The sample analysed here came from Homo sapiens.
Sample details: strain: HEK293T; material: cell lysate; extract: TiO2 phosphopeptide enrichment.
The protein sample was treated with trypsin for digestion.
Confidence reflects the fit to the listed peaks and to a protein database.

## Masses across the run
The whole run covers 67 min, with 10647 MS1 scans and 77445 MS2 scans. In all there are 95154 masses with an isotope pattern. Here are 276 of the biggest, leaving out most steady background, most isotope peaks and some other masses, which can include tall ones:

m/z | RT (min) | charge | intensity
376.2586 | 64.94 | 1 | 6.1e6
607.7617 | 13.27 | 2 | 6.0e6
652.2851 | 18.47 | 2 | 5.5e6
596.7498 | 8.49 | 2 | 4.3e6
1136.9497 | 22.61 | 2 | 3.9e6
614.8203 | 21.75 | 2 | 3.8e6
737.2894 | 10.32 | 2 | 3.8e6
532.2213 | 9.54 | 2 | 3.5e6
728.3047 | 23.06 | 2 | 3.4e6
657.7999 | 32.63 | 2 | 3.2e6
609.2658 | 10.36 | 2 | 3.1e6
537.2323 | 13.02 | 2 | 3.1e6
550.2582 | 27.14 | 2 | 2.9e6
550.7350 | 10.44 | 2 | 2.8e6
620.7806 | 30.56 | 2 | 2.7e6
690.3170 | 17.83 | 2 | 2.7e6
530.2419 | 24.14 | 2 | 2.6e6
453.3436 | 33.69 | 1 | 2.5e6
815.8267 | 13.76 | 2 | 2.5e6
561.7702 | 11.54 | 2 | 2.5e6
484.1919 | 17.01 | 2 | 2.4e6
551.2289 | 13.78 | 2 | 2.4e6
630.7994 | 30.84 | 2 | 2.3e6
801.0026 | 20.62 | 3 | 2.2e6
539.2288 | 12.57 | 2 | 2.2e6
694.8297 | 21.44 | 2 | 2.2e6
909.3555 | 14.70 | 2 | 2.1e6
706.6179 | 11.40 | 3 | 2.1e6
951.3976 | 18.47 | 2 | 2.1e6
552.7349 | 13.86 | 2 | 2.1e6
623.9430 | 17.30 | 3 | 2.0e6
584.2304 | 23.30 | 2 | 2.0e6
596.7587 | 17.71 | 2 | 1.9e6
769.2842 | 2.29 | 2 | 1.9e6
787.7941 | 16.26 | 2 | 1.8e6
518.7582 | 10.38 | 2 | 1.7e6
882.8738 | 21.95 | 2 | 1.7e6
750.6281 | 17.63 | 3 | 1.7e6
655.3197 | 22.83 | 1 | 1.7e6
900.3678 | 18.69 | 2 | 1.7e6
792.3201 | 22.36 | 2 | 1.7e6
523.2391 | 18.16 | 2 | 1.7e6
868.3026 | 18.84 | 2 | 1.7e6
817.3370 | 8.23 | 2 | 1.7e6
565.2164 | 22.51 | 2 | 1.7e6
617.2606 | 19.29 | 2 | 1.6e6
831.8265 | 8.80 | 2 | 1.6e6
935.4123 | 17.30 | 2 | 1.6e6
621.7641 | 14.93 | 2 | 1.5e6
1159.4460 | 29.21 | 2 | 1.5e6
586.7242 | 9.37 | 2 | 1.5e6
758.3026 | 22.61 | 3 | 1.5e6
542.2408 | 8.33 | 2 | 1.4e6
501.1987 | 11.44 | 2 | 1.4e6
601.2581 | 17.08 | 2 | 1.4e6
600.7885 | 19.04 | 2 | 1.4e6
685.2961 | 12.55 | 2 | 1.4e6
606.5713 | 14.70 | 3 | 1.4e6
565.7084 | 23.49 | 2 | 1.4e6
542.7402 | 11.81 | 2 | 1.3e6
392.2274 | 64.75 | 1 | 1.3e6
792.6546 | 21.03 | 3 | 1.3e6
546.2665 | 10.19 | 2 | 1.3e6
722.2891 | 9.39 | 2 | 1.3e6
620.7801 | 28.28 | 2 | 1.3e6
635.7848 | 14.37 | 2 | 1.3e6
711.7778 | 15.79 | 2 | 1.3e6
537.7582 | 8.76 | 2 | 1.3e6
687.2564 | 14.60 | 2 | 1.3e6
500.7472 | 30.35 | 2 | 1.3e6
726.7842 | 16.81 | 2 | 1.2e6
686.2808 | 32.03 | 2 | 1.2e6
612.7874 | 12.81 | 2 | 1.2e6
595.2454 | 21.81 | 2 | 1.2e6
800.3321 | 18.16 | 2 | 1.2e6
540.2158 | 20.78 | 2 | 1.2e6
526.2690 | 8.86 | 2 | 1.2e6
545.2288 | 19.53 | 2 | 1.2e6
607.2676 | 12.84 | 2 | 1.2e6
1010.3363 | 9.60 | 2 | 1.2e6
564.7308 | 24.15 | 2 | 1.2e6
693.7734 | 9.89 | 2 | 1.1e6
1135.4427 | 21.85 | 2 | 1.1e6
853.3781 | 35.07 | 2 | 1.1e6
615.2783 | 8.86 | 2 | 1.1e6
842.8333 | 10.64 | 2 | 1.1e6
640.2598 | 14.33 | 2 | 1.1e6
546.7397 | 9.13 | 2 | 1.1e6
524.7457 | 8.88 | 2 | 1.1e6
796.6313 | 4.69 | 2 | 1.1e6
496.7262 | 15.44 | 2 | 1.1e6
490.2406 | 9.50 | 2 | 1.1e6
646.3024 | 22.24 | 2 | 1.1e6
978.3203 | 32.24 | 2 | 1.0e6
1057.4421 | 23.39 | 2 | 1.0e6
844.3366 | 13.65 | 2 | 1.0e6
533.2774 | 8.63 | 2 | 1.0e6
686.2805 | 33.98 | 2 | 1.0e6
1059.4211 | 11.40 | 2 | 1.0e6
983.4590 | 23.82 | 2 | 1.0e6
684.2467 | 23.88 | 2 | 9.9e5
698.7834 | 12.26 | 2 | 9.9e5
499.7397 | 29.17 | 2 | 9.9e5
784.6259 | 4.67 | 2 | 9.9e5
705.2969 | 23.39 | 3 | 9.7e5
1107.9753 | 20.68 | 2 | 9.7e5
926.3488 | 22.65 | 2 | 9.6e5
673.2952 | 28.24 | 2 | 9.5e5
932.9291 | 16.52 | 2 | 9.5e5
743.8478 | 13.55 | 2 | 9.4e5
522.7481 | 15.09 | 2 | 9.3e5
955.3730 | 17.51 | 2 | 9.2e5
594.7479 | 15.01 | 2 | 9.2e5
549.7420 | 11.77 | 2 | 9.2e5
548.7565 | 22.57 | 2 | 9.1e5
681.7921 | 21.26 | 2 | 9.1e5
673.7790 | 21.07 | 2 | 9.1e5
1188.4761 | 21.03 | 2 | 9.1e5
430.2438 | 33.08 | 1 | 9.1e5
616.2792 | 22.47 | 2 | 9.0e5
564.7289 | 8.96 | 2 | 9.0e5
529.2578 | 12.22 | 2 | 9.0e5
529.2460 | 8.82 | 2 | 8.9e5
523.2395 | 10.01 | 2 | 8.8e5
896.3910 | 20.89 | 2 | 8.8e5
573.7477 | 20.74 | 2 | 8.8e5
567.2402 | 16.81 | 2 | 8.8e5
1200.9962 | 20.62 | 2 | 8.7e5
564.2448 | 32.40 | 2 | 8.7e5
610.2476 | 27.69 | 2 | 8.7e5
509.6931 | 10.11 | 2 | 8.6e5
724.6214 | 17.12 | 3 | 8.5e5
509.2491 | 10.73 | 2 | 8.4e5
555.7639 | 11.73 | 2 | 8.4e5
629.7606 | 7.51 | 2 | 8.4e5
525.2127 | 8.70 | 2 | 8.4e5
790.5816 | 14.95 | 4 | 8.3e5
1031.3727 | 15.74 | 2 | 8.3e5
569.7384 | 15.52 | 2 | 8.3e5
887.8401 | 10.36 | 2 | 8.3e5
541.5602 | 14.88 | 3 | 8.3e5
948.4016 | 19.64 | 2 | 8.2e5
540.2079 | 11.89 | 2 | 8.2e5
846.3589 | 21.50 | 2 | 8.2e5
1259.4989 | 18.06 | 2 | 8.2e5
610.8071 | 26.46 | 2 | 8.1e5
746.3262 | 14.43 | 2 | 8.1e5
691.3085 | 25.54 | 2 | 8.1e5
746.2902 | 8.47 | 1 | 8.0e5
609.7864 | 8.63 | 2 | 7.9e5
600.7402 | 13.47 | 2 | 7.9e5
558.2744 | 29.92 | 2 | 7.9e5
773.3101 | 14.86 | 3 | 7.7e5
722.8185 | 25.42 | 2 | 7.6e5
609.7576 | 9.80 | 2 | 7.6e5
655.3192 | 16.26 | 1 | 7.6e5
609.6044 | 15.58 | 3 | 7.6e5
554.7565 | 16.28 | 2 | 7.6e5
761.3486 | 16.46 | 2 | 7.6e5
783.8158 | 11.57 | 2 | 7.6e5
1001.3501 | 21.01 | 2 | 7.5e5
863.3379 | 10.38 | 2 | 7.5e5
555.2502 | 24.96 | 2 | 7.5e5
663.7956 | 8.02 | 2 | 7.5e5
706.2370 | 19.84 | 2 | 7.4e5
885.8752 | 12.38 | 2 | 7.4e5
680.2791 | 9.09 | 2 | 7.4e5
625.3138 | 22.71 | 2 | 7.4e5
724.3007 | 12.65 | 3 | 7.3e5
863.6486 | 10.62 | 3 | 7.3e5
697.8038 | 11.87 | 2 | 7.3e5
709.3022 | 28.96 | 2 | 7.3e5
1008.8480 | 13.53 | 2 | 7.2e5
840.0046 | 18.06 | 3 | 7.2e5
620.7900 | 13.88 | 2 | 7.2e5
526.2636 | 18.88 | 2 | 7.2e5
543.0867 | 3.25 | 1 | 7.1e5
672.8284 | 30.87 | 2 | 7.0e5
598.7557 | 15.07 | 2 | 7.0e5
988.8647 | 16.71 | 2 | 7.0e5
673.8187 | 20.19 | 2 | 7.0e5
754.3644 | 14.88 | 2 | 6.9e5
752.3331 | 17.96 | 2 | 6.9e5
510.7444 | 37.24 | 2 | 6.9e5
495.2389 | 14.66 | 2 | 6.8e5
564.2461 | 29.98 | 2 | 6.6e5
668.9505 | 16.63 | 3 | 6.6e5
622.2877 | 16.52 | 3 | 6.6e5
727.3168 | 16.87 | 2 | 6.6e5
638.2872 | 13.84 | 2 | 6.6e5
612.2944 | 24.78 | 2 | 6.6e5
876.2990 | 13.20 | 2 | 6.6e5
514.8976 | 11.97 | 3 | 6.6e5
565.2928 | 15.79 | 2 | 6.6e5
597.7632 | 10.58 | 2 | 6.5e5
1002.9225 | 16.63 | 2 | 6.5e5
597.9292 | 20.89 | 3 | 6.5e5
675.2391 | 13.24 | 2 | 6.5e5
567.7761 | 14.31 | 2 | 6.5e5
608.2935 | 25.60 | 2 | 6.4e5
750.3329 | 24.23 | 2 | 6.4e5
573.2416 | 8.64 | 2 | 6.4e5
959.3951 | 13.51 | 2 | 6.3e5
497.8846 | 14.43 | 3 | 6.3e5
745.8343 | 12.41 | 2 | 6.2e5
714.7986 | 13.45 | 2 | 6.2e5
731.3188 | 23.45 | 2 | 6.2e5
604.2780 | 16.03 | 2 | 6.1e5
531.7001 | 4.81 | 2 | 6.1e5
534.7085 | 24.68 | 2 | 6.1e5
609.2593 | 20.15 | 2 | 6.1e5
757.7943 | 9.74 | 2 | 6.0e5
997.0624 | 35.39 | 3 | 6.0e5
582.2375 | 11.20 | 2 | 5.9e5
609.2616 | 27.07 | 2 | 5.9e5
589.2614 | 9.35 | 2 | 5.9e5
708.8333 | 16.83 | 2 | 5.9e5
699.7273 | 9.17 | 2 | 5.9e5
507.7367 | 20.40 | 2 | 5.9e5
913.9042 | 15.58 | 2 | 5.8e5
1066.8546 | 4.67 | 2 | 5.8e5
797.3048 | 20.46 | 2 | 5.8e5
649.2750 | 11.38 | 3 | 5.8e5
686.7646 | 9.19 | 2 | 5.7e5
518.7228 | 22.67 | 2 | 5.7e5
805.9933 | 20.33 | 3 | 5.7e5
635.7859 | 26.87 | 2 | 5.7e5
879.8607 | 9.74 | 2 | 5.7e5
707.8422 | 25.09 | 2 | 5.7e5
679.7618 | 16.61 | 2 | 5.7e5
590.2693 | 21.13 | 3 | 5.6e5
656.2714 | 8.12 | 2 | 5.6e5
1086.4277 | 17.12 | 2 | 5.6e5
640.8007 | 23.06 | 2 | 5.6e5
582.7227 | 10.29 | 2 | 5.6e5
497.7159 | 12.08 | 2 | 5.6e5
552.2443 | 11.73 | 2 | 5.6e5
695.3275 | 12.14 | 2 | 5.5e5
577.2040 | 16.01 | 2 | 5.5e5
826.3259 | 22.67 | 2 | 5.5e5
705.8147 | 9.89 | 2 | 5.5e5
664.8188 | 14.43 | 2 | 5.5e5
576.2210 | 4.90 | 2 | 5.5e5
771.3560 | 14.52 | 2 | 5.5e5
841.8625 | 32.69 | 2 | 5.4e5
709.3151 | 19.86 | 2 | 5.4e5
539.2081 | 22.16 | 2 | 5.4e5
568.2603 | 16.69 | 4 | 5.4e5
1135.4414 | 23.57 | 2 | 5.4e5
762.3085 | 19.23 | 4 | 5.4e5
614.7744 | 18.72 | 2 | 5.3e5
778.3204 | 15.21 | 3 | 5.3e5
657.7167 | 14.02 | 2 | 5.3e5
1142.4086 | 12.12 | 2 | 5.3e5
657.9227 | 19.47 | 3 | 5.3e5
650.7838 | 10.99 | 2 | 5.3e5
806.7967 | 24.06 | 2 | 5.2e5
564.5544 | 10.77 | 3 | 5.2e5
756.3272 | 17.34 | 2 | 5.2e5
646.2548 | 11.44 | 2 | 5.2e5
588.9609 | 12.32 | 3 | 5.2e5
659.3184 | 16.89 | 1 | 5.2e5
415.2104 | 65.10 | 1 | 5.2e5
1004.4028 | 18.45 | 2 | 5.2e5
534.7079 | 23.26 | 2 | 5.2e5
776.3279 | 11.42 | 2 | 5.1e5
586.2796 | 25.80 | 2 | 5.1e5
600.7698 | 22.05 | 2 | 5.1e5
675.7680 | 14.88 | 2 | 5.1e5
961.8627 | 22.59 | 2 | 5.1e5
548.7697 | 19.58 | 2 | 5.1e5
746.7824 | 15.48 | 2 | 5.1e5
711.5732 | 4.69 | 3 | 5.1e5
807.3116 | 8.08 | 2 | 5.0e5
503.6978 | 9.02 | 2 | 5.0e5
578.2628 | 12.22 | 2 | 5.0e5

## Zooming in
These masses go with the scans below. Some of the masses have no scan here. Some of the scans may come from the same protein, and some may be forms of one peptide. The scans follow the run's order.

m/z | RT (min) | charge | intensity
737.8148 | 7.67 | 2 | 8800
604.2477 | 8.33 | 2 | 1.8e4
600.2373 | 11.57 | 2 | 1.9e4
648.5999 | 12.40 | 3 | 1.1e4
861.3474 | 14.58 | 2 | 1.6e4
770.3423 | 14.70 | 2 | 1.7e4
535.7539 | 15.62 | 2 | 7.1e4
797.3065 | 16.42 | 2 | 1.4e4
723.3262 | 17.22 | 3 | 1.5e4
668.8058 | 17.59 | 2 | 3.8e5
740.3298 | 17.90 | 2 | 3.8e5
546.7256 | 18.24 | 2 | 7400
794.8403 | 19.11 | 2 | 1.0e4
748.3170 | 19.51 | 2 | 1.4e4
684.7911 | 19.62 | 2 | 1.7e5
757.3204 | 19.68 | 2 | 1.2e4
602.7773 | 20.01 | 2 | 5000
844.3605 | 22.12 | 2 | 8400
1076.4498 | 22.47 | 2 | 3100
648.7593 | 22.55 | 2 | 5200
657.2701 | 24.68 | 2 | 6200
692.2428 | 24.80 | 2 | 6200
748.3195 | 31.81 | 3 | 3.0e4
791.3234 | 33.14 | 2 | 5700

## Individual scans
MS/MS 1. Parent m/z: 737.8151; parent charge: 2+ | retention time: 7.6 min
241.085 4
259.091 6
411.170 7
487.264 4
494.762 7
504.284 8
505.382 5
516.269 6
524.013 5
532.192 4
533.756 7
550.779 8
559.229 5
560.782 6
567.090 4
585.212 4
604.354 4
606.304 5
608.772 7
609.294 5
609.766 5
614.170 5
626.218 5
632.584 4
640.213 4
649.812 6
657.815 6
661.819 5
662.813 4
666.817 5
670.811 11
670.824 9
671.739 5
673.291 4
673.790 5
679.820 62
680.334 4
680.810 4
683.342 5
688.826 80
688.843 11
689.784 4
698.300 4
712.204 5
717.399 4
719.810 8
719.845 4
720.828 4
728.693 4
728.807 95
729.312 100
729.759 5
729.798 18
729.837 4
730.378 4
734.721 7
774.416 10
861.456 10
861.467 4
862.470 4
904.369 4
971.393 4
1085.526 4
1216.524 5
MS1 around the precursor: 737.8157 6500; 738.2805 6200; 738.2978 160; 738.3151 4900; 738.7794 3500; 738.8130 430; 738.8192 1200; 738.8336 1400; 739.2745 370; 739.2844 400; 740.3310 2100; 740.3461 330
Explained peaks: 504.284 is y4, 717.399 is y6, 774.416 is y7, 861.456 is y8, 1216.524 is y11, 608.772 is y11(2+), 673.291 is y12(2+), 259.091 is b2, 614.170 is b5, 487.264 is y4-NH3, 516.269 is y10-H3PO4(2+), 241.085 is b2-H2O, 688.826 is precursor-H3PO4(2+), 728.807 is precursor-H2O(2+), 729.312 is precursor-NH3(2+), 673.790 is y12(2+) M+1
Best hit: EESTS(ph)SGNVSNRK, 0.55; else EEST(ph)SSGNVSNRK, 0.30; else EES(ph)TSSGNVSNRK, 0.10
Protein: Transcription elongation factor A protein 1 (TCEA1, P23193)

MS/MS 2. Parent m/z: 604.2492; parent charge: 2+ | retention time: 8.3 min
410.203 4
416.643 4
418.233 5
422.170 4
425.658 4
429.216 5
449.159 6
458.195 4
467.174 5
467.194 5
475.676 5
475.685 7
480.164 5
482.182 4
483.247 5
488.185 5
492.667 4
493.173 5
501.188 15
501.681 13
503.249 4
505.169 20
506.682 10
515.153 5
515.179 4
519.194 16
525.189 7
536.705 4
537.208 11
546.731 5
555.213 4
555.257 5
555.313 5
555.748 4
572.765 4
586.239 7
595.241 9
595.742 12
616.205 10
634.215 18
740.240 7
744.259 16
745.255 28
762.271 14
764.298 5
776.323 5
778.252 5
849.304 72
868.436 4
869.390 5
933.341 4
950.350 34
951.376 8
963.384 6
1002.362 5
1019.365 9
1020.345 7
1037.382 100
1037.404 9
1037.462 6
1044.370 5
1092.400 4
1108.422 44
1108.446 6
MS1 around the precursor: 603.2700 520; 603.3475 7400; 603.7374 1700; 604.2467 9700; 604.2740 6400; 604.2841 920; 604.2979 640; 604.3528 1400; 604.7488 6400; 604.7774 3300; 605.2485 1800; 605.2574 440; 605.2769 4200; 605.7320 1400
Explained peaks: 505.169 is y3, 634.215 is y4, 762.271 is y5, 849.304 is y6, 950.350 is y7, 475.676 is y7(2+), 1037.382 is y8, 519.194 is y8(2+), 1108.422 is y9, 616.205 is y4-H2O, 744.259 is y5-H2O, 416.643 is y6-NH3(2+), 1019.365 is y8-H2O, 555.257 is precursor-H3PO4(2+), 595.241 is precursor-H2O(2+), 595.742 is precursor-H2O(2+) M+1
Best hit: VASTSQEY(ph)DK, 0.99
Protein: Cyclin-G-associated kinase (GAK, O14976)

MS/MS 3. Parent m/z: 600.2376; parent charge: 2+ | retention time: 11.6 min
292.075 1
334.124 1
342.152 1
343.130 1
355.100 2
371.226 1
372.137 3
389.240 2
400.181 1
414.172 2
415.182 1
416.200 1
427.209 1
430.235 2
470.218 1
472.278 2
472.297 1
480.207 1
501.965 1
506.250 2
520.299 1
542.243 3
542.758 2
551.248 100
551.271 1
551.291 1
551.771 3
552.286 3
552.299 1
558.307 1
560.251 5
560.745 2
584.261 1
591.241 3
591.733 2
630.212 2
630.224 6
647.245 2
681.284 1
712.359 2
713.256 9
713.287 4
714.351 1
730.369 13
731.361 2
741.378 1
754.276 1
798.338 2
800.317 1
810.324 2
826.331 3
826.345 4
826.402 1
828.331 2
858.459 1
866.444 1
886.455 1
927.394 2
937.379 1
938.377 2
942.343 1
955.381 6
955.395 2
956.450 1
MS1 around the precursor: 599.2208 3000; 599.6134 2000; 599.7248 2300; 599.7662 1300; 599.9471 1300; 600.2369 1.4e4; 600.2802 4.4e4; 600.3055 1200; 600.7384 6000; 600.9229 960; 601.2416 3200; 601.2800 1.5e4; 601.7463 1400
Explained peaks: 389.240 is y3, 828.331 is y6, 956.450 is y7, 372.137 is b2, 630.212 is b4, 371.226 is y3-H2O, 472.278 is y4-H3PO4, 681.284 is y5-H2O, 730.369 is y6-H3PO4, 810.324 is y6-H2O, 858.459 is y7-H3PO4, 355.100 is b2-NH3, 713.256 is b5-H3PO4, 826.345 is b6-H3PO4, 955.381 is b7-H3PO4, 551.248 is precursor-H3PO4(2+), 591.241 is precursor-H2O(2+), 591.733 is precursor-NH3(2+)
Best hit: Y(ph)KEET(ph)IEK, 0.99
Protein: Large ribosomal subunit protein uL24 (RPL26, P61254)

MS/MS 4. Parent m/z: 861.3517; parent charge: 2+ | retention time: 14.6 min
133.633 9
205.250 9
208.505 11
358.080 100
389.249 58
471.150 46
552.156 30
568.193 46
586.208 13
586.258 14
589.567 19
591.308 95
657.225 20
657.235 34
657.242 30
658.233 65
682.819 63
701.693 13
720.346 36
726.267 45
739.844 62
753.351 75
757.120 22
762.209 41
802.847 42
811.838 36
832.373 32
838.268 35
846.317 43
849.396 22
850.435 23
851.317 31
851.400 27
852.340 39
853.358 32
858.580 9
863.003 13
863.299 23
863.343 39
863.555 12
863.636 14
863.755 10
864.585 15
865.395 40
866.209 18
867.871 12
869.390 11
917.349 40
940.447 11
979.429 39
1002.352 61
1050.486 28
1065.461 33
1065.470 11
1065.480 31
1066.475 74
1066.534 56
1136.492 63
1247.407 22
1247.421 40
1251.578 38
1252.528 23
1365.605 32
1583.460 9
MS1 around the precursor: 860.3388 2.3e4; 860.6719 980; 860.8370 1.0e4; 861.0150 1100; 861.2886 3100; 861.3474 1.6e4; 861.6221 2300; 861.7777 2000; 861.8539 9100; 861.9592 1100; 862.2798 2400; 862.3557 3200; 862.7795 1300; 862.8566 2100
Explained peaks: 389.249 is y3, 591.308 is y5, 720.346 is y6, 849.396 is y7, 1065.470 is y9, 1136.492 is y10, 682.819 is y12(2+), 739.844 is y13(2+), 358.080 is b2, 657.225 is b5, 1002.352 is b8, 832.373 is y7-NH3, 852.340 is precursor-H2O(2+)
Best hit: Y(ph)NLDASEEEDSNKK, 0.98
Protein: Zinc finger Ran-binding domain-containing protein 2 (ZRANB2, O95218)

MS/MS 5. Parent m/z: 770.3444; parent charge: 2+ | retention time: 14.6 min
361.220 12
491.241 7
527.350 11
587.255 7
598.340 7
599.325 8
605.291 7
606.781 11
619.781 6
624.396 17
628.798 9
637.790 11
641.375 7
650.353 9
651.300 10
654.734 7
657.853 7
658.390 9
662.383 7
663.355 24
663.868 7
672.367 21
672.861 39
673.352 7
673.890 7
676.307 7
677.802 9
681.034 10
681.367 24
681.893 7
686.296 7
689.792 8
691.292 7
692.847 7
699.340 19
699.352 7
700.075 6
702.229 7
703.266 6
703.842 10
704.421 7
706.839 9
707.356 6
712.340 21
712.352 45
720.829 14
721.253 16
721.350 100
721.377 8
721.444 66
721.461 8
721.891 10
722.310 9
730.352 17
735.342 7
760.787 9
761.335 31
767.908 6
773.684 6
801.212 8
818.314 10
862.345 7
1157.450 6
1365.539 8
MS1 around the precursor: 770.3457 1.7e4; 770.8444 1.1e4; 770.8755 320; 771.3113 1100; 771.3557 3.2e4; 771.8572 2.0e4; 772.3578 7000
Explained peaks: 527.350 is y4, 624.396 is y5, 721.444 is y6, 361.220 is y6(2+), 686.296 is y11(2+), 1365.539 is b12, 704.421 is y6-NH3, 721.253 is b7-H3PO4, 801.212 is b7-H2O, 818.314 is b8-H3PO4, 721.350 is precursor-H3PO4(2+), 761.335 is precursor-H2O(2+)
Best hit: APQTS(ph)SS(ph)PPPVRR, 0.40; else APQTSS(ph)S(ph)PPPVRR, 0.25; else APQT(ph)SSS(ph)PPPVRR, 0.20
Protein: Serine/arginine repetitive matrix protein 1 (SRRM1, Q8IYB3)

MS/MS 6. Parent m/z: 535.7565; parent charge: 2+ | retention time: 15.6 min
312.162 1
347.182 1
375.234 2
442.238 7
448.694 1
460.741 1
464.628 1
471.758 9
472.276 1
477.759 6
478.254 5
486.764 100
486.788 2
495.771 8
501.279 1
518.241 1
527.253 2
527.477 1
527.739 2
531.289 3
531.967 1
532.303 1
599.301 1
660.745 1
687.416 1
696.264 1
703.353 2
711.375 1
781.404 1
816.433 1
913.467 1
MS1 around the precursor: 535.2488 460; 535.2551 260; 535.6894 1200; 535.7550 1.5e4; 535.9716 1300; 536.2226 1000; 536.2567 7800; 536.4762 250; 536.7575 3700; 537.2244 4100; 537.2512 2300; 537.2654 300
Explained peaks: 375.234 is y3, 442.238 is b4, 696.264 is b6, 448.694 is b8(2+), 531.289 is y5-H3PO4, 816.433 is y8-H3PO4, 711.375 is b7-H3PO4, 486.764 is precursor-H3PO4(2+)
Best hit: RLGDS(ph)SLSR, 0.55; else RLGDSS(ph)LSR, 0.45
Protein: Eukaryotic translation initiation factor 3 subunit A (EIF3A, Q14152)

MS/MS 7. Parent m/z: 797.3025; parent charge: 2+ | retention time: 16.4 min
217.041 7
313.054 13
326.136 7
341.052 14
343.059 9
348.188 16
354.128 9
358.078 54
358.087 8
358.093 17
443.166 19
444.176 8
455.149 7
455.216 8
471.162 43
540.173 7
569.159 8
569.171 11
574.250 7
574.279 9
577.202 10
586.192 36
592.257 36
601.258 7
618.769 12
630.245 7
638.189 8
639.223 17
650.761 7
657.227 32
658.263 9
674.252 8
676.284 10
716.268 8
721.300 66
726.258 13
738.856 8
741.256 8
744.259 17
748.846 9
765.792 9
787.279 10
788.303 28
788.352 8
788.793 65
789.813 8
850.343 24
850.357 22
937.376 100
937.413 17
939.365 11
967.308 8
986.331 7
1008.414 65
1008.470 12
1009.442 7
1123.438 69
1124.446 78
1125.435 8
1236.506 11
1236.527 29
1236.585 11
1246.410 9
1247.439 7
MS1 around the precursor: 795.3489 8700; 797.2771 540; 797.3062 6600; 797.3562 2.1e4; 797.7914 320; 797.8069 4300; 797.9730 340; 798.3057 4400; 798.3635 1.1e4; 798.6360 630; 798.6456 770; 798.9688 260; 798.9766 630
Compared with scan 4, the neutral mass is about 128.10 Da lighter. The peaks in common include that scan's b2 and b5. Moved by the same mass, divided by the ion's charge: that scan's y6 to 592.257 (y5 here), y7 to 721.300 (y6 here), y9 to 937.376 (y8 here), y10 to 1008.414 (y9 here), y12(2+) to 618.769 (y11(2+) here).
Explained peaks: 348.188 is y3, 592.257 is y5, 721.300 is y6, 850.343 is y7, 937.376 is y8, 1008.414 is y9, 1123.438 is y10, 1236.527 is y11, 618.769 is y11(2+), 358.078 is b2, 471.162 is b3, 586.192 is b4, 657.227 is b5, 744.259 is b6, 1246.410 is b10, 574.250 is y5-H2O, 341.052 is b2-NH3, 569.159 is b4-NH3, 639.223 is b5-H2O, 726.258 is b6-H2O, 443.166 is a3, 716.268 is a6, 788.303 is precursor-H2O(2+), 788.793 is precursor-NH3(2+), 1124.446 is y10 M+1
Best hit: Y(ph)NLDASEEEDSNK, 0.99
Protein: Zinc finger Ran-binding domain-containing protein 2 (ZRANB2, O95218)

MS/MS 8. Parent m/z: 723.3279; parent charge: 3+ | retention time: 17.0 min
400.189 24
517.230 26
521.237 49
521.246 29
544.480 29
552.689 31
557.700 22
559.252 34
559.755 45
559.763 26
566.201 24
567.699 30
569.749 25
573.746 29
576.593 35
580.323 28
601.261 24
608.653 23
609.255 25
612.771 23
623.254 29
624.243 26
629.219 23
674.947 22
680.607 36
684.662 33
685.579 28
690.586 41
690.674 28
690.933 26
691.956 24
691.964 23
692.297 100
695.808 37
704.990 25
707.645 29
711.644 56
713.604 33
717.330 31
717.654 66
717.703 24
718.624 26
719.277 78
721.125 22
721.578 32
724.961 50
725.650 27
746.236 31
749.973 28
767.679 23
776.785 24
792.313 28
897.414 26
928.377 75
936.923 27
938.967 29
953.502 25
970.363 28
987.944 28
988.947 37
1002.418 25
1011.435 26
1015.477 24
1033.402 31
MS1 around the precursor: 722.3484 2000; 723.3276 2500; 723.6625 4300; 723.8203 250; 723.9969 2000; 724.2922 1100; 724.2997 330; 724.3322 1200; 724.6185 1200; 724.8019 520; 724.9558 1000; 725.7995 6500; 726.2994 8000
Explained peaks: 953.502 is y9, 936.923 is y17(2+), 1011.435 is b19(2+), 623.254 is b6-H2O, 559.252 is b11-H3PO4(2+), 1002.418 is b19-H2O(2+), 690.674 is precursor-H3PO4(3+), 717.330 is precursor-H2O(3+), 717.654 is precursor-NH3(3+), 559.755 is b11-H3PO4(2+) M+1
Best hit: GHTDTEGRPPS(ph)PPPTSTPEK, 0.45
Protein: Heat shock factor protein 1 (HSF1, Q00613), if the peptide is right

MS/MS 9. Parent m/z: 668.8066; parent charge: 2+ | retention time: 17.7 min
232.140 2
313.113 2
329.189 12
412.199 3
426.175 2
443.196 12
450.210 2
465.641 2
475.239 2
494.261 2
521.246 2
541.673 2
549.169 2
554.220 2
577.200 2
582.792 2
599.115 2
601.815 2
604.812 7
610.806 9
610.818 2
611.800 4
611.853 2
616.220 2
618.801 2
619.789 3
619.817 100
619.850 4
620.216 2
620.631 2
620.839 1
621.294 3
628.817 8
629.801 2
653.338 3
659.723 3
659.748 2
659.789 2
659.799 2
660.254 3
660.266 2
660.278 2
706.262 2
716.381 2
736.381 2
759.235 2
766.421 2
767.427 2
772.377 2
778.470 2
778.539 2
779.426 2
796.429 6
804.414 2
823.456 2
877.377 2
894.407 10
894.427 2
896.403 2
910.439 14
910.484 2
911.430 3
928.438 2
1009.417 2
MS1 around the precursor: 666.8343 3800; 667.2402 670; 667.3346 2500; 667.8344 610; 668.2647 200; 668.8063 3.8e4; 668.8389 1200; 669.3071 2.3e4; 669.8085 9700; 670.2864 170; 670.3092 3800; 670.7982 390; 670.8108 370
Explained peaks: 232.140 is y2, 329.189 is y3, 894.407 is y8, 1009.417 is y9, 443.196 is b4, 653.338 is b6, 796.429 is y8-H3PO4, 877.377 is y8-NH3, 426.175 is b4-NH3, 736.381 is b7-H2O, 412.199 is b8-H2O(2+), 910.439 is b9-H3PO4, 619.817 is precursor-H3PO4(2+), 659.799 is precursor-H2O(2+), 660.278 is precursor-NH3(2+)
Best hit: RGNDPLTSS(ph)PGR, 0.65; else RGNDPLTS(ph)SPGR, 0.10; else RGNDPLT(ph)SSPGR, 0.10
Protein: DNA replication licensing factor MCM2 (MCM2, P49736)

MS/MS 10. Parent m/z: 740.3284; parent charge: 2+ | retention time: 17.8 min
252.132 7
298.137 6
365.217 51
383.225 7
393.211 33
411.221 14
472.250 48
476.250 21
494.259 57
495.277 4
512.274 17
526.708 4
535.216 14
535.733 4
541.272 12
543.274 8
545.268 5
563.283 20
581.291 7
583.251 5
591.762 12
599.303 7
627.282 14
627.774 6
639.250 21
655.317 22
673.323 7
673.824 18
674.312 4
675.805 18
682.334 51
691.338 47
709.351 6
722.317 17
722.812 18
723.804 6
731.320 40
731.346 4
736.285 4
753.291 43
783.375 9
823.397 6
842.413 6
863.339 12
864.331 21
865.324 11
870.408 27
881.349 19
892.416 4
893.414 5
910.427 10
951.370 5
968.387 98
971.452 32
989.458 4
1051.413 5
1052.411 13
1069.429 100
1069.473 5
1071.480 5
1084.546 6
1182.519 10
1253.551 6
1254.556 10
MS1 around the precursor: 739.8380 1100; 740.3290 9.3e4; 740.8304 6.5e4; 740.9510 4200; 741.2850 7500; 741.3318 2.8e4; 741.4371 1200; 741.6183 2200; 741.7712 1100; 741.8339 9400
Explained peaks: 472.250 is y4, 639.250 is y5, 753.291 is y6, 881.349 is y7, 968.387 is y8, 1069.429 is y9, 535.216 is y9(2+), 1182.519 is y10, 591.762 is y10(2+), 1253.551 is y11, 627.282 is y11(2+), 675.805 is y12(2+), 298.137 is b3, 411.221 is b4, 512.274 is b5, 599.303 is b6, 541.272 is y5-H3PO4, 655.317 is y6-H3PO4, 783.375 is y7-H3PO4, 863.339 is y7-H2O, 864.331 is y7-NH3, 870.408 is y8-H3PO4, 951.370 is y8-NH3, 971.452 is y9-H3PO4, 1051.413 is y9-H2O, 1052.411 is y9-NH3, 526.708 is y9-NH3(2+), 1084.546 is y10-H3PO4, 583.251 is y10-NH3(2+), 393.211 is b4-H2O, 494.259 is b5-H2O, 581.291 is b6-H2O, 709.351 is b7-H2O, 823.397 is b8-H2O, 910.427 is b9-H3PO4, 383.225 is a4, 691.338 is precursor-H3PO4(2+), 731.320 is precursor-H2O(2+)
Best hit: EPAITSQNS(ph)PEAR, 0.99
Protein: Transcription elongation factor A protein 1 (TCEA1, P23193)

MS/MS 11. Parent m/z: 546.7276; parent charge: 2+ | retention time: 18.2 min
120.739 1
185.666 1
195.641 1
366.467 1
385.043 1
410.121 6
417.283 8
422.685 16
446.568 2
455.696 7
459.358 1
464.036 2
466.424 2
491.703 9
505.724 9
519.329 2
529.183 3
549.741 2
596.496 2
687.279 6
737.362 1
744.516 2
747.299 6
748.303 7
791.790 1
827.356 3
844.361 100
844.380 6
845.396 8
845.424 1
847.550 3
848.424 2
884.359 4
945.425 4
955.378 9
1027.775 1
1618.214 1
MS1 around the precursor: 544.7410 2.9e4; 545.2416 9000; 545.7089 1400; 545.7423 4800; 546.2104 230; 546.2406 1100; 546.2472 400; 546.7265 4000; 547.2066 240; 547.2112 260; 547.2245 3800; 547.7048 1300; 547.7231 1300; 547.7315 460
Explained peaks: 747.299 is y5, 844.361 is y6, 422.685 is y6(2+), 945.425 is y7
Best hit: M(ox)TPSY(ph)EIR, 0.60
Protein: ATP-dependent RNA helicase A (DHX9, Q08211), if the peptide is right

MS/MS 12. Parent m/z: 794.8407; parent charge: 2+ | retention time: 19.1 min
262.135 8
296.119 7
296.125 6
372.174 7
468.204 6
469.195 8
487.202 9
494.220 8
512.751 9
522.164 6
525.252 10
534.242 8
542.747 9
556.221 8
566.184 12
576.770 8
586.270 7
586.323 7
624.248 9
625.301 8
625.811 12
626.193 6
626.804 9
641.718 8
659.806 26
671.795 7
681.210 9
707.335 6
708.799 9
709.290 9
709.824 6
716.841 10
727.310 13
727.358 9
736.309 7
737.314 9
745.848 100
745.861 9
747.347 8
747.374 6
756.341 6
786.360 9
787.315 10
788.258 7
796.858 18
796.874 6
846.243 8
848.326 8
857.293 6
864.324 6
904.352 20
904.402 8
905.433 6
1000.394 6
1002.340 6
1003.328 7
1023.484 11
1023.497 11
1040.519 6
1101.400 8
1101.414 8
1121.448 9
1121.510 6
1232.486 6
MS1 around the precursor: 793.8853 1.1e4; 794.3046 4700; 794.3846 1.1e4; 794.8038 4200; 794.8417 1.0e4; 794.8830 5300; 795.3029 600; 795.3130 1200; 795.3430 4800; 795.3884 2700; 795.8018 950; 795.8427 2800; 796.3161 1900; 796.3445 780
Explained peaks: no assignments
Best hit: unknown

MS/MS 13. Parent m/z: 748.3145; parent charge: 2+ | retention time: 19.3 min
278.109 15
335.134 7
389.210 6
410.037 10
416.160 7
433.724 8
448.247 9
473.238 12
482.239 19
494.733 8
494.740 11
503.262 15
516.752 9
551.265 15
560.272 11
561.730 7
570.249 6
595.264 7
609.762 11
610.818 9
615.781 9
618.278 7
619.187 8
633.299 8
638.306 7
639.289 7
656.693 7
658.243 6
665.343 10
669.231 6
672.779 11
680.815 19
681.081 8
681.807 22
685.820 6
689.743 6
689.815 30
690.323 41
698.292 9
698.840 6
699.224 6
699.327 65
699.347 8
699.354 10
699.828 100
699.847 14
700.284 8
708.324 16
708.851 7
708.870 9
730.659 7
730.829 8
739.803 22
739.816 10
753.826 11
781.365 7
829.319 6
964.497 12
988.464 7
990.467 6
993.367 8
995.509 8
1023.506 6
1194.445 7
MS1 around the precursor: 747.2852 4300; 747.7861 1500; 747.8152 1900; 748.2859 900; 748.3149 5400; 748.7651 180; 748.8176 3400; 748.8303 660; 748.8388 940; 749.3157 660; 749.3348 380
Explained peaks: 389.210 is y3, 503.262 is y4, 618.278 is y5, 993.367 is b7, 665.343 is b5-H3PO4, 699.327 is precursor-H3PO4(2+), 739.803 is precursor-NH3(2+), 699.828 is precursor-H3PO4(2+) M+1
Best hit: RYYS(ph)IDDNQNK, 0.75; else RY(ph)YSIDDNQNK, 0.05; else RYY(ph)SIDDNQNK, 0.05
Protein: Nuclear receptor coactivator 7 (NCOA7, Q8NI08)

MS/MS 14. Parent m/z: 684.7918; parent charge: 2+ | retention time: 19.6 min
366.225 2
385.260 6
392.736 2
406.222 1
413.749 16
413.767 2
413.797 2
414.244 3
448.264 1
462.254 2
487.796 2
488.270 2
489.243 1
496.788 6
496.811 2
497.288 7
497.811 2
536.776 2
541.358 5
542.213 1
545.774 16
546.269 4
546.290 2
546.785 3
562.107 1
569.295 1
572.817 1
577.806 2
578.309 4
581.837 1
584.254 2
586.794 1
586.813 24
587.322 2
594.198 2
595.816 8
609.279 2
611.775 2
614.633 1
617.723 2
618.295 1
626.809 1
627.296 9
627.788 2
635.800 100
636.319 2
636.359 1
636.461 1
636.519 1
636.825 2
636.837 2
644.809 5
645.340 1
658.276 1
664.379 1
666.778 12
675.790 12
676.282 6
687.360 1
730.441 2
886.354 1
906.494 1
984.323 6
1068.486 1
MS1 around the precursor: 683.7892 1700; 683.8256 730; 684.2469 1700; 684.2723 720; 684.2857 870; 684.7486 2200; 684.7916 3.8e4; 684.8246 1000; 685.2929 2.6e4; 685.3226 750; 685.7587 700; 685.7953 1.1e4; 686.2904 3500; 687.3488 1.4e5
Explained peaks: 385.260 is y3, 541.358 is y4, 413.749 is y7(2+), 545.774 is y9(2+), 984.323 is b8, 448.264 is y8-H3PO4(2+), 496.788 is y9-H3PO4(2+), 886.354 is b8-H3PO4, 635.800 is precursor-H3PO4(2+), 675.790 is precursor-H2O(2+), 676.282 is precursor-NH3(2+), 497.288 is y9-H3PO4(2+) M+1
Best hit: (pyro)-QS(ph)PS(ph)PSTRPIR, 0.95
Protein: Serine/arginine repetitive matrix protein 1 (SRRM1, Q8IYB3)

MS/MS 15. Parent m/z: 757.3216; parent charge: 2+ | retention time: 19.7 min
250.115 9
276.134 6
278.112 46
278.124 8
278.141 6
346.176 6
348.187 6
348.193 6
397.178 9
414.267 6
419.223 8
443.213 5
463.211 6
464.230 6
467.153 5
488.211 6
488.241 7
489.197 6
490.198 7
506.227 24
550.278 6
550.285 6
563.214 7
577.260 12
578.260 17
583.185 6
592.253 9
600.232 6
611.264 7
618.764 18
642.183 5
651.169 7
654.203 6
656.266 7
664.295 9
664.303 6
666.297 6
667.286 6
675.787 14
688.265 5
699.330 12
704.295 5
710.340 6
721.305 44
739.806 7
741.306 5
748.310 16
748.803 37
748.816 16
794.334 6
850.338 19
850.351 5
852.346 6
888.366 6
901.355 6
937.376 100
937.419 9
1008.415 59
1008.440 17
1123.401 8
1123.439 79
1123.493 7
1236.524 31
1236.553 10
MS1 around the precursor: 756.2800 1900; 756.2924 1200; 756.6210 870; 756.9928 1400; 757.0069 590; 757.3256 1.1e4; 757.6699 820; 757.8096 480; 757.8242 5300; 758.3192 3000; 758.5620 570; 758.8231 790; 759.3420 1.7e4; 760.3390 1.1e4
Relative to scan 7, the neutral mass is about 79.96 Da lighter. Shared peaks include scan 7's y5, y6, y7, y8, y9, y10, y11 and y11(2+). Shifted by that mass: that scan's b2 to 278.112, b4 to 506.227, b5 to 577.260, b6 to 664.295.
Explained peaks: 348.187 is y3, 463.211 is y4, 592.253 is y5, 721.305 is y6, 850.338 is y7, 937.376 is y8, 1008.415 is y9, 1123.439 is y10, 1236.524 is y11, 618.764 is y11(2+), 675.787 is y12(2+), 278.112 is b2, 506.227 is b4, 577.260 is b5, 664.295 is b6, 488.211 is b4-H2O, 489.197 is b4-NH3, 250.115 is a2, 748.310 is precursor-H2O(2+), 748.803 is precursor-NH3(2+), 748.816 is precursor-H2O(2+) M+1
Best hit: YNLDASEEEDSNK, 0.99
Protein: Zinc finger Ran-binding domain-containing protein 2 (ZRANB2, O95218)

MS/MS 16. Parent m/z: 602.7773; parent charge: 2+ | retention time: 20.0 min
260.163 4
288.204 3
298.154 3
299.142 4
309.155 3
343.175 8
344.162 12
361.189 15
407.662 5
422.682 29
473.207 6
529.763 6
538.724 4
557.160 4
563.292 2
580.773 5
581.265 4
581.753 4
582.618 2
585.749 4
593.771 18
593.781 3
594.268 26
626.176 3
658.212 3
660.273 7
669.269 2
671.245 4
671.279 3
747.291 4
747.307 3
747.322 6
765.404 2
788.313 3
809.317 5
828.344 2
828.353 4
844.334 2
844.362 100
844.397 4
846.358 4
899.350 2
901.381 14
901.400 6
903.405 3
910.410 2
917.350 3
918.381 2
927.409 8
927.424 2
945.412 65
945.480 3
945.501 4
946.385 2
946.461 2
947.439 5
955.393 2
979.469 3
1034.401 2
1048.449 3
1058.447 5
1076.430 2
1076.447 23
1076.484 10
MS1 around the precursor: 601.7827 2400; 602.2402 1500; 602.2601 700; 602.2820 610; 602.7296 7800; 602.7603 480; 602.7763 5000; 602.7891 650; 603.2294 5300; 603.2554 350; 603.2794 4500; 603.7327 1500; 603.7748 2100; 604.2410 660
Explained peaks: 288.204 is y2, 660.273 is y4, 747.307 is y5, 844.362 is y6, 422.682 is y6(2+), 945.412 is y7, 473.207 is y7(2+), 1076.447 is y8, 538.724 is y8(2+), 361.189 is b3, 788.313 is b6, 917.350 is b7, 927.409 is y7-H2O, 1058.447 is y8-H2O, 343.175 is b3-H2O, 344.162 is b3-NH3, 899.350 is b7-H2O, 593.771 is precursor-H2O(2+), 594.268 is precursor-NH3(2+)
Best hit: KMTPSY(ph)EIR, 0.99
Protein: ATP-dependent RNA helicase A (DHX9, Q08211)

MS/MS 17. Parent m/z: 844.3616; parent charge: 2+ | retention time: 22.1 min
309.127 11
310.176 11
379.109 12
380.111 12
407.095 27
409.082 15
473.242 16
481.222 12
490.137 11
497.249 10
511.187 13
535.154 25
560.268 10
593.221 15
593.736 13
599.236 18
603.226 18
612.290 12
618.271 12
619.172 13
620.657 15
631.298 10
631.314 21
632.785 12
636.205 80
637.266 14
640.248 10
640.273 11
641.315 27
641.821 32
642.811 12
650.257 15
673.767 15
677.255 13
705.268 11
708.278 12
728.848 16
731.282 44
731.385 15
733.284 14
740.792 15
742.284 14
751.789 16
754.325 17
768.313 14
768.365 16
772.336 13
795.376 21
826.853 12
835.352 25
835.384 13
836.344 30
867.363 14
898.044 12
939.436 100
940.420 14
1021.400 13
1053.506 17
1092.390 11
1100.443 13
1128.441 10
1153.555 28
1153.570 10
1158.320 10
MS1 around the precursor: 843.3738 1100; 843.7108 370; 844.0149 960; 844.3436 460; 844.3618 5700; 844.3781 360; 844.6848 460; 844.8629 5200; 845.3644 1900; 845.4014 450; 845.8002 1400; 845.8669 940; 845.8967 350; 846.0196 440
Explained peaks: 310.176 is y2, 473.242 is y3, 560.268 is y4, 631.314 is y5, 768.365 is y6, 939.436 is y8, 1153.570 is y10, 641.315 is y11(2+), 407.095 is b2, 535.154 is b3, 636.205 is b4, 1128.441 is b9, 754.325 is y12-NH3(2+), 619.172 is b4-NH3, 731.282 is b5-H2O, 599.236 is b10-H2O(2+), 379.109 is a2, 795.376 is precursor-H3PO4(2+), 835.352 is precursor-H2O(2+), 641.821 is y11(2+) M+1
Best hit: YY(ph)QTIGNHASYYK, 0.60; else Y(ph)YQTIGNHASYYK, 0.40
Protein: 26S proteasome non-ATPase regulatory subunit 13 (PSMD13, Q9UNM6)

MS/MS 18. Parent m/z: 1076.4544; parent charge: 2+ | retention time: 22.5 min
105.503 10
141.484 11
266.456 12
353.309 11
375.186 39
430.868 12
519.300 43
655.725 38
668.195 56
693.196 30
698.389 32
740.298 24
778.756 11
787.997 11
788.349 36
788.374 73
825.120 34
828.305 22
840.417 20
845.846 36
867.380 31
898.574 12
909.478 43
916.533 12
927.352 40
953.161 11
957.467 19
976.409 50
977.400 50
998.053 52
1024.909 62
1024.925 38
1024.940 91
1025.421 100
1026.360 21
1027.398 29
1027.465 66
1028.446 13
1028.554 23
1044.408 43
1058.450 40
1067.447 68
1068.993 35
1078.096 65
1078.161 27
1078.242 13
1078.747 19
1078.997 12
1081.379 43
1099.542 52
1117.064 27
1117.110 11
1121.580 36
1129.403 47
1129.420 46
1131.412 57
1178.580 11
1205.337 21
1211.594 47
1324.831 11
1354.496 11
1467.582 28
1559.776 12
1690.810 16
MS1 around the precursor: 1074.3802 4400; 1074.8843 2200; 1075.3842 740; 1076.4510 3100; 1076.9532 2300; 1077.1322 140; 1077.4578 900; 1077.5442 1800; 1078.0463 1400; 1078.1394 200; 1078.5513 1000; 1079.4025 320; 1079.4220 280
Explained peaks: 740.298 is y6, 845.846 is y16(2+), 976.409 is y19(2+), 375.186 is b4, 788.374 is b9, 1027.465 is precursor-H3PO4(2+), 1067.447 is precursor-H2O(2+)
Best hit: LSSSSPGATVS(ph)PSSSDAEYDK, 0.50; else LSSSSPGATVSPSSSDAEY(ph)DK, 0.30
Protein: Nuclear receptor coactivator 7 (NCOA7, Q8NI08), if the peptide is right

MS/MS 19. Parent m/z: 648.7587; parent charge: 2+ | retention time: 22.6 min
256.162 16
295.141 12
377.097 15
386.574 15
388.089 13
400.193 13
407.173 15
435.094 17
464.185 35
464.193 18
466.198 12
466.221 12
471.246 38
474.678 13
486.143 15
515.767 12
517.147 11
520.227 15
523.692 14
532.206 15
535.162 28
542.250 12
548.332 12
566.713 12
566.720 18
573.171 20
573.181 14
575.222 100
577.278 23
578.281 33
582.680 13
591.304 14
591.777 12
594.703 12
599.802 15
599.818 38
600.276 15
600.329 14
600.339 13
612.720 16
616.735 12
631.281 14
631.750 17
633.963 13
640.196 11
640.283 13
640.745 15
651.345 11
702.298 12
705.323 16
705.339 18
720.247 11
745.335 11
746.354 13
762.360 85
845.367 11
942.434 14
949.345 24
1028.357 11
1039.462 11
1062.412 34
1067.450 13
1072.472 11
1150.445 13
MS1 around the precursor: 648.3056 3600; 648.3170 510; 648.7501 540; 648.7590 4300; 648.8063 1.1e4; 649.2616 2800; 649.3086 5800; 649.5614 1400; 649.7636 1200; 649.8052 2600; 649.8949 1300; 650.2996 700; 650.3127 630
Explained peaks: 464.193 is y3, 577.278 is y4, 705.339 is y5, 762.360 is y6, 1062.412 is y8, 575.222 is y9(2+), 535.162 is b4, 720.247 is b6, 745.335 is y6-NH3, 566.713 is y9-NH3(2+), 517.147 is b4-H2O, 388.089 is internal-SGY(ph), 486.143 is internal-GY(ph)GQ
Best hit: FSGY(ph)GQLC(cam)ER, 0.99
Protein: E3 ubiquitin-protein transferase RMND5A (RMND5A, Q9H871)

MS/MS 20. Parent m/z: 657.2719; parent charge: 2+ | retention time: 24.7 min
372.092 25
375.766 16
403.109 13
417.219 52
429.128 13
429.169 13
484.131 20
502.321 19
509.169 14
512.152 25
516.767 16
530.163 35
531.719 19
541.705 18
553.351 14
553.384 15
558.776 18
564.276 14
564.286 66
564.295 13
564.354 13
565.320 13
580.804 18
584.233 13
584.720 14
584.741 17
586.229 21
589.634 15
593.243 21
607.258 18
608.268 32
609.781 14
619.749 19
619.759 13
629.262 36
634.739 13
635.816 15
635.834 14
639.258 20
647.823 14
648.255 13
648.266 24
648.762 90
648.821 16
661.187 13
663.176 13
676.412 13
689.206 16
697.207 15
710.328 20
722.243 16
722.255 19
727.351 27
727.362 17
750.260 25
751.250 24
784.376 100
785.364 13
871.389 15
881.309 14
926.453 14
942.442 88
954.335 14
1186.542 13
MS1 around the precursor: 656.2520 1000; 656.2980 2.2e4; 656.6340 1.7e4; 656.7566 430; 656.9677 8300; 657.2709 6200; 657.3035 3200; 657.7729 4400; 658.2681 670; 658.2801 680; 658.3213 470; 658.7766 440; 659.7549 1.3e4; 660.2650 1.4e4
Explained peaks: 417.219 is y4, 564.286 is y5, 727.351 is y6, 784.376 is y7, 942.442 is y9, 593.243 is y10(2+), 372.092 is b3, 530.163 is b5, 750.260 is b7, 954.335 is b9, 710.328 is y6-NH3, 584.233 is y10-H2O(2+), 584.720 is y10-NH3(2+), 619.749 is y11-H2O(2+), 512.152 is b5-H2O, 722.255 is a7, 648.266 is precursor-H2O(2+), 648.762 is precursor-NH3(2+)
Best hit: GAY(ph)GTGYFGQGR, 0.99
Protein: ATP-dependent RNA helicase A (DHX9, Q08211)

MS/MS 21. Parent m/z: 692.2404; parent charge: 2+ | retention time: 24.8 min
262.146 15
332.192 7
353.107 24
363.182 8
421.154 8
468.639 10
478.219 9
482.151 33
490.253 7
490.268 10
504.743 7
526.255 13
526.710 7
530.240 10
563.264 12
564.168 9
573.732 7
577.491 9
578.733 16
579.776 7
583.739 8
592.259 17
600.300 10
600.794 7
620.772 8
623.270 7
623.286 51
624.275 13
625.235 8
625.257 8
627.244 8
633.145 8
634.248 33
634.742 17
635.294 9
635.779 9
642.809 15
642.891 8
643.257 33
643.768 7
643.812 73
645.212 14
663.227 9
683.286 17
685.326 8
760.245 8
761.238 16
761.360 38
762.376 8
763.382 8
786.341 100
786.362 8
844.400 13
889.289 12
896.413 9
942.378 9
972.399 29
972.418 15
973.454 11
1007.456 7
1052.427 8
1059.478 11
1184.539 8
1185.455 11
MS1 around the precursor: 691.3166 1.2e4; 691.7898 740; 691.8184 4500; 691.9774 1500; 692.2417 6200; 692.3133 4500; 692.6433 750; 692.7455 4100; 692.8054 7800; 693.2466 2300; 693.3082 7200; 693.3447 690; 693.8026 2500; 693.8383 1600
Explained peaks: 623.286 is y5, 786.341 is y6, 972.399 is y8, 578.733 is y10-H3PO4(2+), 663.227 is b6-H3PO4, 643.257 is precursor-H3PO4(2+)
Best hit: ES(ph)DGEYDEFGR, 0.75
Protein: Zinc finger Ran-binding domain-containing protein 2 (ZRANB2, O95218), if the peptide is right

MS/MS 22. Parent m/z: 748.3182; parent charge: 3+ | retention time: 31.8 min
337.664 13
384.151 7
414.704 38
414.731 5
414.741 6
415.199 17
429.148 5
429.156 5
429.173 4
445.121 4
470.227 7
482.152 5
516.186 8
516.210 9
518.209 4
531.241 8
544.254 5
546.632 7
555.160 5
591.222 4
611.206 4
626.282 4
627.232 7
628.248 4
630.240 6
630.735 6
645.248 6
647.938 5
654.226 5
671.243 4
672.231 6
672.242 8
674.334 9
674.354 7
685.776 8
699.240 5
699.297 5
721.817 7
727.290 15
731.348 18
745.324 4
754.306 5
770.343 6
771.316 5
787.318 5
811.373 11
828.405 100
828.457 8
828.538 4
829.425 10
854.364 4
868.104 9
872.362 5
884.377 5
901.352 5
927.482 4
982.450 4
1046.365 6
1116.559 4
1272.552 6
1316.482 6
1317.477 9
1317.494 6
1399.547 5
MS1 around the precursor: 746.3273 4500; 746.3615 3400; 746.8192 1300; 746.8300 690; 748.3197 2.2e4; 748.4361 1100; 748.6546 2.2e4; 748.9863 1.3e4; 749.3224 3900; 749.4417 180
Explained peaks: 674.334 is y5, 337.664 is y5(2+), 731.348 is y6, 828.405 is y7, 414.704 is y7(2+), 927.482 is y8, 721.817 is y13(2+), 429.173 is b4, 516.210 is b5, 645.248 is b6, 872.362 is b9, 1316.482 is b13, 811.373 is y7-NH3, 627.232 is b6-H2O, 727.290 is b7-NH3, 854.364 is b9-H2O, 1317.477 is b13 M+1, 1317.494 is b13 M+1
Best hit: AENNSEVGASGY(ph)GVPGPTWDR, 0.80; else AENNSEVGAS(ph)GYGVPGPTWDR, 0.05
Protein: ATP-dependent RNA helicase A (DHX9, Q08211)

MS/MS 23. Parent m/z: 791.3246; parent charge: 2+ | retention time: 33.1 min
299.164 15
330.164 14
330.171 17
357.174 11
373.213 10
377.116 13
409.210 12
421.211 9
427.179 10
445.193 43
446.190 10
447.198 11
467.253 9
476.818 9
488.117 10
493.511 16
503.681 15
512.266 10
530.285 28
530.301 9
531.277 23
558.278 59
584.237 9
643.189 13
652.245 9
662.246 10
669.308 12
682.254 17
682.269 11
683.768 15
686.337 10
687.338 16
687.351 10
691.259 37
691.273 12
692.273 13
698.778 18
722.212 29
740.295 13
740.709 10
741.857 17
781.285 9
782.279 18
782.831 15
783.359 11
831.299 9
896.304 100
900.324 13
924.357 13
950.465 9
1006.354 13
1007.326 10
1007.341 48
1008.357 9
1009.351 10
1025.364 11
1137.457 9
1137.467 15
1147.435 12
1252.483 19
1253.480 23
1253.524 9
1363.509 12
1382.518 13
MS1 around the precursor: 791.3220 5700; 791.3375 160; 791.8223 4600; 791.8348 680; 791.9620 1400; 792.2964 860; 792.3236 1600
Explained peaks: 409.210 is y3, 652.245 is y4, 781.285 is y5, 896.304 is y6, 1137.457 is y8, 1252.483 is y9, 691.259 is y10(2+), 330.164 is b3, 445.193 is b4, 558.278 is b5, 686.337 is b6, 1006.354 is y7-H2O, 1007.341 is y7-NH3, 503.681 is y7-H2O(2+), 1363.509 is y10-H2O, 682.254 is y10-H2O(2+), 427.179 is b4-H2O, 669.308 is b6-NH3, 783.359 is b7-H2O, 530.285 is a5, 1253.480 is y9 M+1
Best hit: SLEDLQDEY(ph)DFK, 0.99
Protein: Signal transducer and activator of transcription 1-alpha/beta (STAT1, P42224)

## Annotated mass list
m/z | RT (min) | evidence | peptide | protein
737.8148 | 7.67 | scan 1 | EESTS(ph)SGNVSNRK (site uncertain) | TCEA1
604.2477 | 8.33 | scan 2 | VASTSQEY(ph)DK | GAK
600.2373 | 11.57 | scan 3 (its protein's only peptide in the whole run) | Y(ph)KEET(ph)IEK | RPL26 (rests on one peptide)
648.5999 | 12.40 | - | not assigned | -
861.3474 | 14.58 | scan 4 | Y(ph)NLDASEEEDSNKK | ZRANB2
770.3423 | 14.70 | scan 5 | APQTS(ph)SS(ph)PPPVRR (site uncertain) | SRRM1
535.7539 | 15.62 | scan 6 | RLGDS(ph)SLSR (site uncertain) | EIF3A
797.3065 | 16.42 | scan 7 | Y(ph)NLDASEEEDSNK | ZRANB2
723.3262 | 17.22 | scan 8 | GHTDTEGRPPS(ph)PPPTSTPEK (only a guess) | HSF1, if the peptide is right
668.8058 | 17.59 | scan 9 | RGNDPLTSS(ph)PGR (site uncertain) | MCM2
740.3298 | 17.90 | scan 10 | EPAITSQNS(ph)PEAR | TCEA1
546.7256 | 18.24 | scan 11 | M(ox)TPSY(ph)EIR (uncertain) | DHX9, if the peptide is right
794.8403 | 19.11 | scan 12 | not assigned | -
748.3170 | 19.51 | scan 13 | RYYS(ph)IDDNQNK (site uncertain) | NCOA7
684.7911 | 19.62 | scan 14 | (pyro)-QS(ph)PS(ph)PSTRPIR | SRRM1
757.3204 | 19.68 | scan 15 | YNLDASEEEDSNK | ZRANB2
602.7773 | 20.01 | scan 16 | KMTPSY(ph)EIR | DHX9
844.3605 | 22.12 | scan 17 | YY(ph)QTIGNHASYYK (site uncertain) | PSMD13
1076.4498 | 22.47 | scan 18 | LSSSSPGATVS(ph)PSSSDAEYDK (uncertain) | NCOA7, if the peptide is right
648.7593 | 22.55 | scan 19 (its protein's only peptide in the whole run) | FSGY(ph)GQLC(cam)ER | RMND5A (rests on one peptide)
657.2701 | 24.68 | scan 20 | GAY(ph)GTGYFGQGR | DHX9
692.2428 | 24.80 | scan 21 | ES(ph)DGEYDEFGR (uncertain) | ZRANB2, if the peptide is right
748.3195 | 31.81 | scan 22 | AENNSEVGASGY(ph)GVPGPTWDR (site uncertain) | DHX9
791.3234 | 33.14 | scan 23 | SLEDLQDEY(ph)DFK | STAT1

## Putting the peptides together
- Scans 1 and 10: 2 peptides of Transcription elongation factor A protein 1 (TCEA1, P23193). These scans cover residues 92-117 of its 301 residues.
- Scans 4, 7 and 15: 2 peptides of Zinc finger Ran-binding domain-containing protein 2 (ZRANB2, O95218). These scans cover residues 183-196 of its 330 residues. Scan 21 may belong here too.
- Scans 5 and 14: 2 peptides of Serine/arginine repetitive matrix protein 1 (SRRM1, Q8IYB3). These scans cover residues 690-702 and 712-722 of its 904 residues.
- Scans 16, 20 and 22: 3 peptides of ATP-dependent RNA helicase A (DHX9, Q08211). These scans cover residues 16-24, 121-141 and 1254-1265 of its 1270 residues. Scan 11 may belong here too.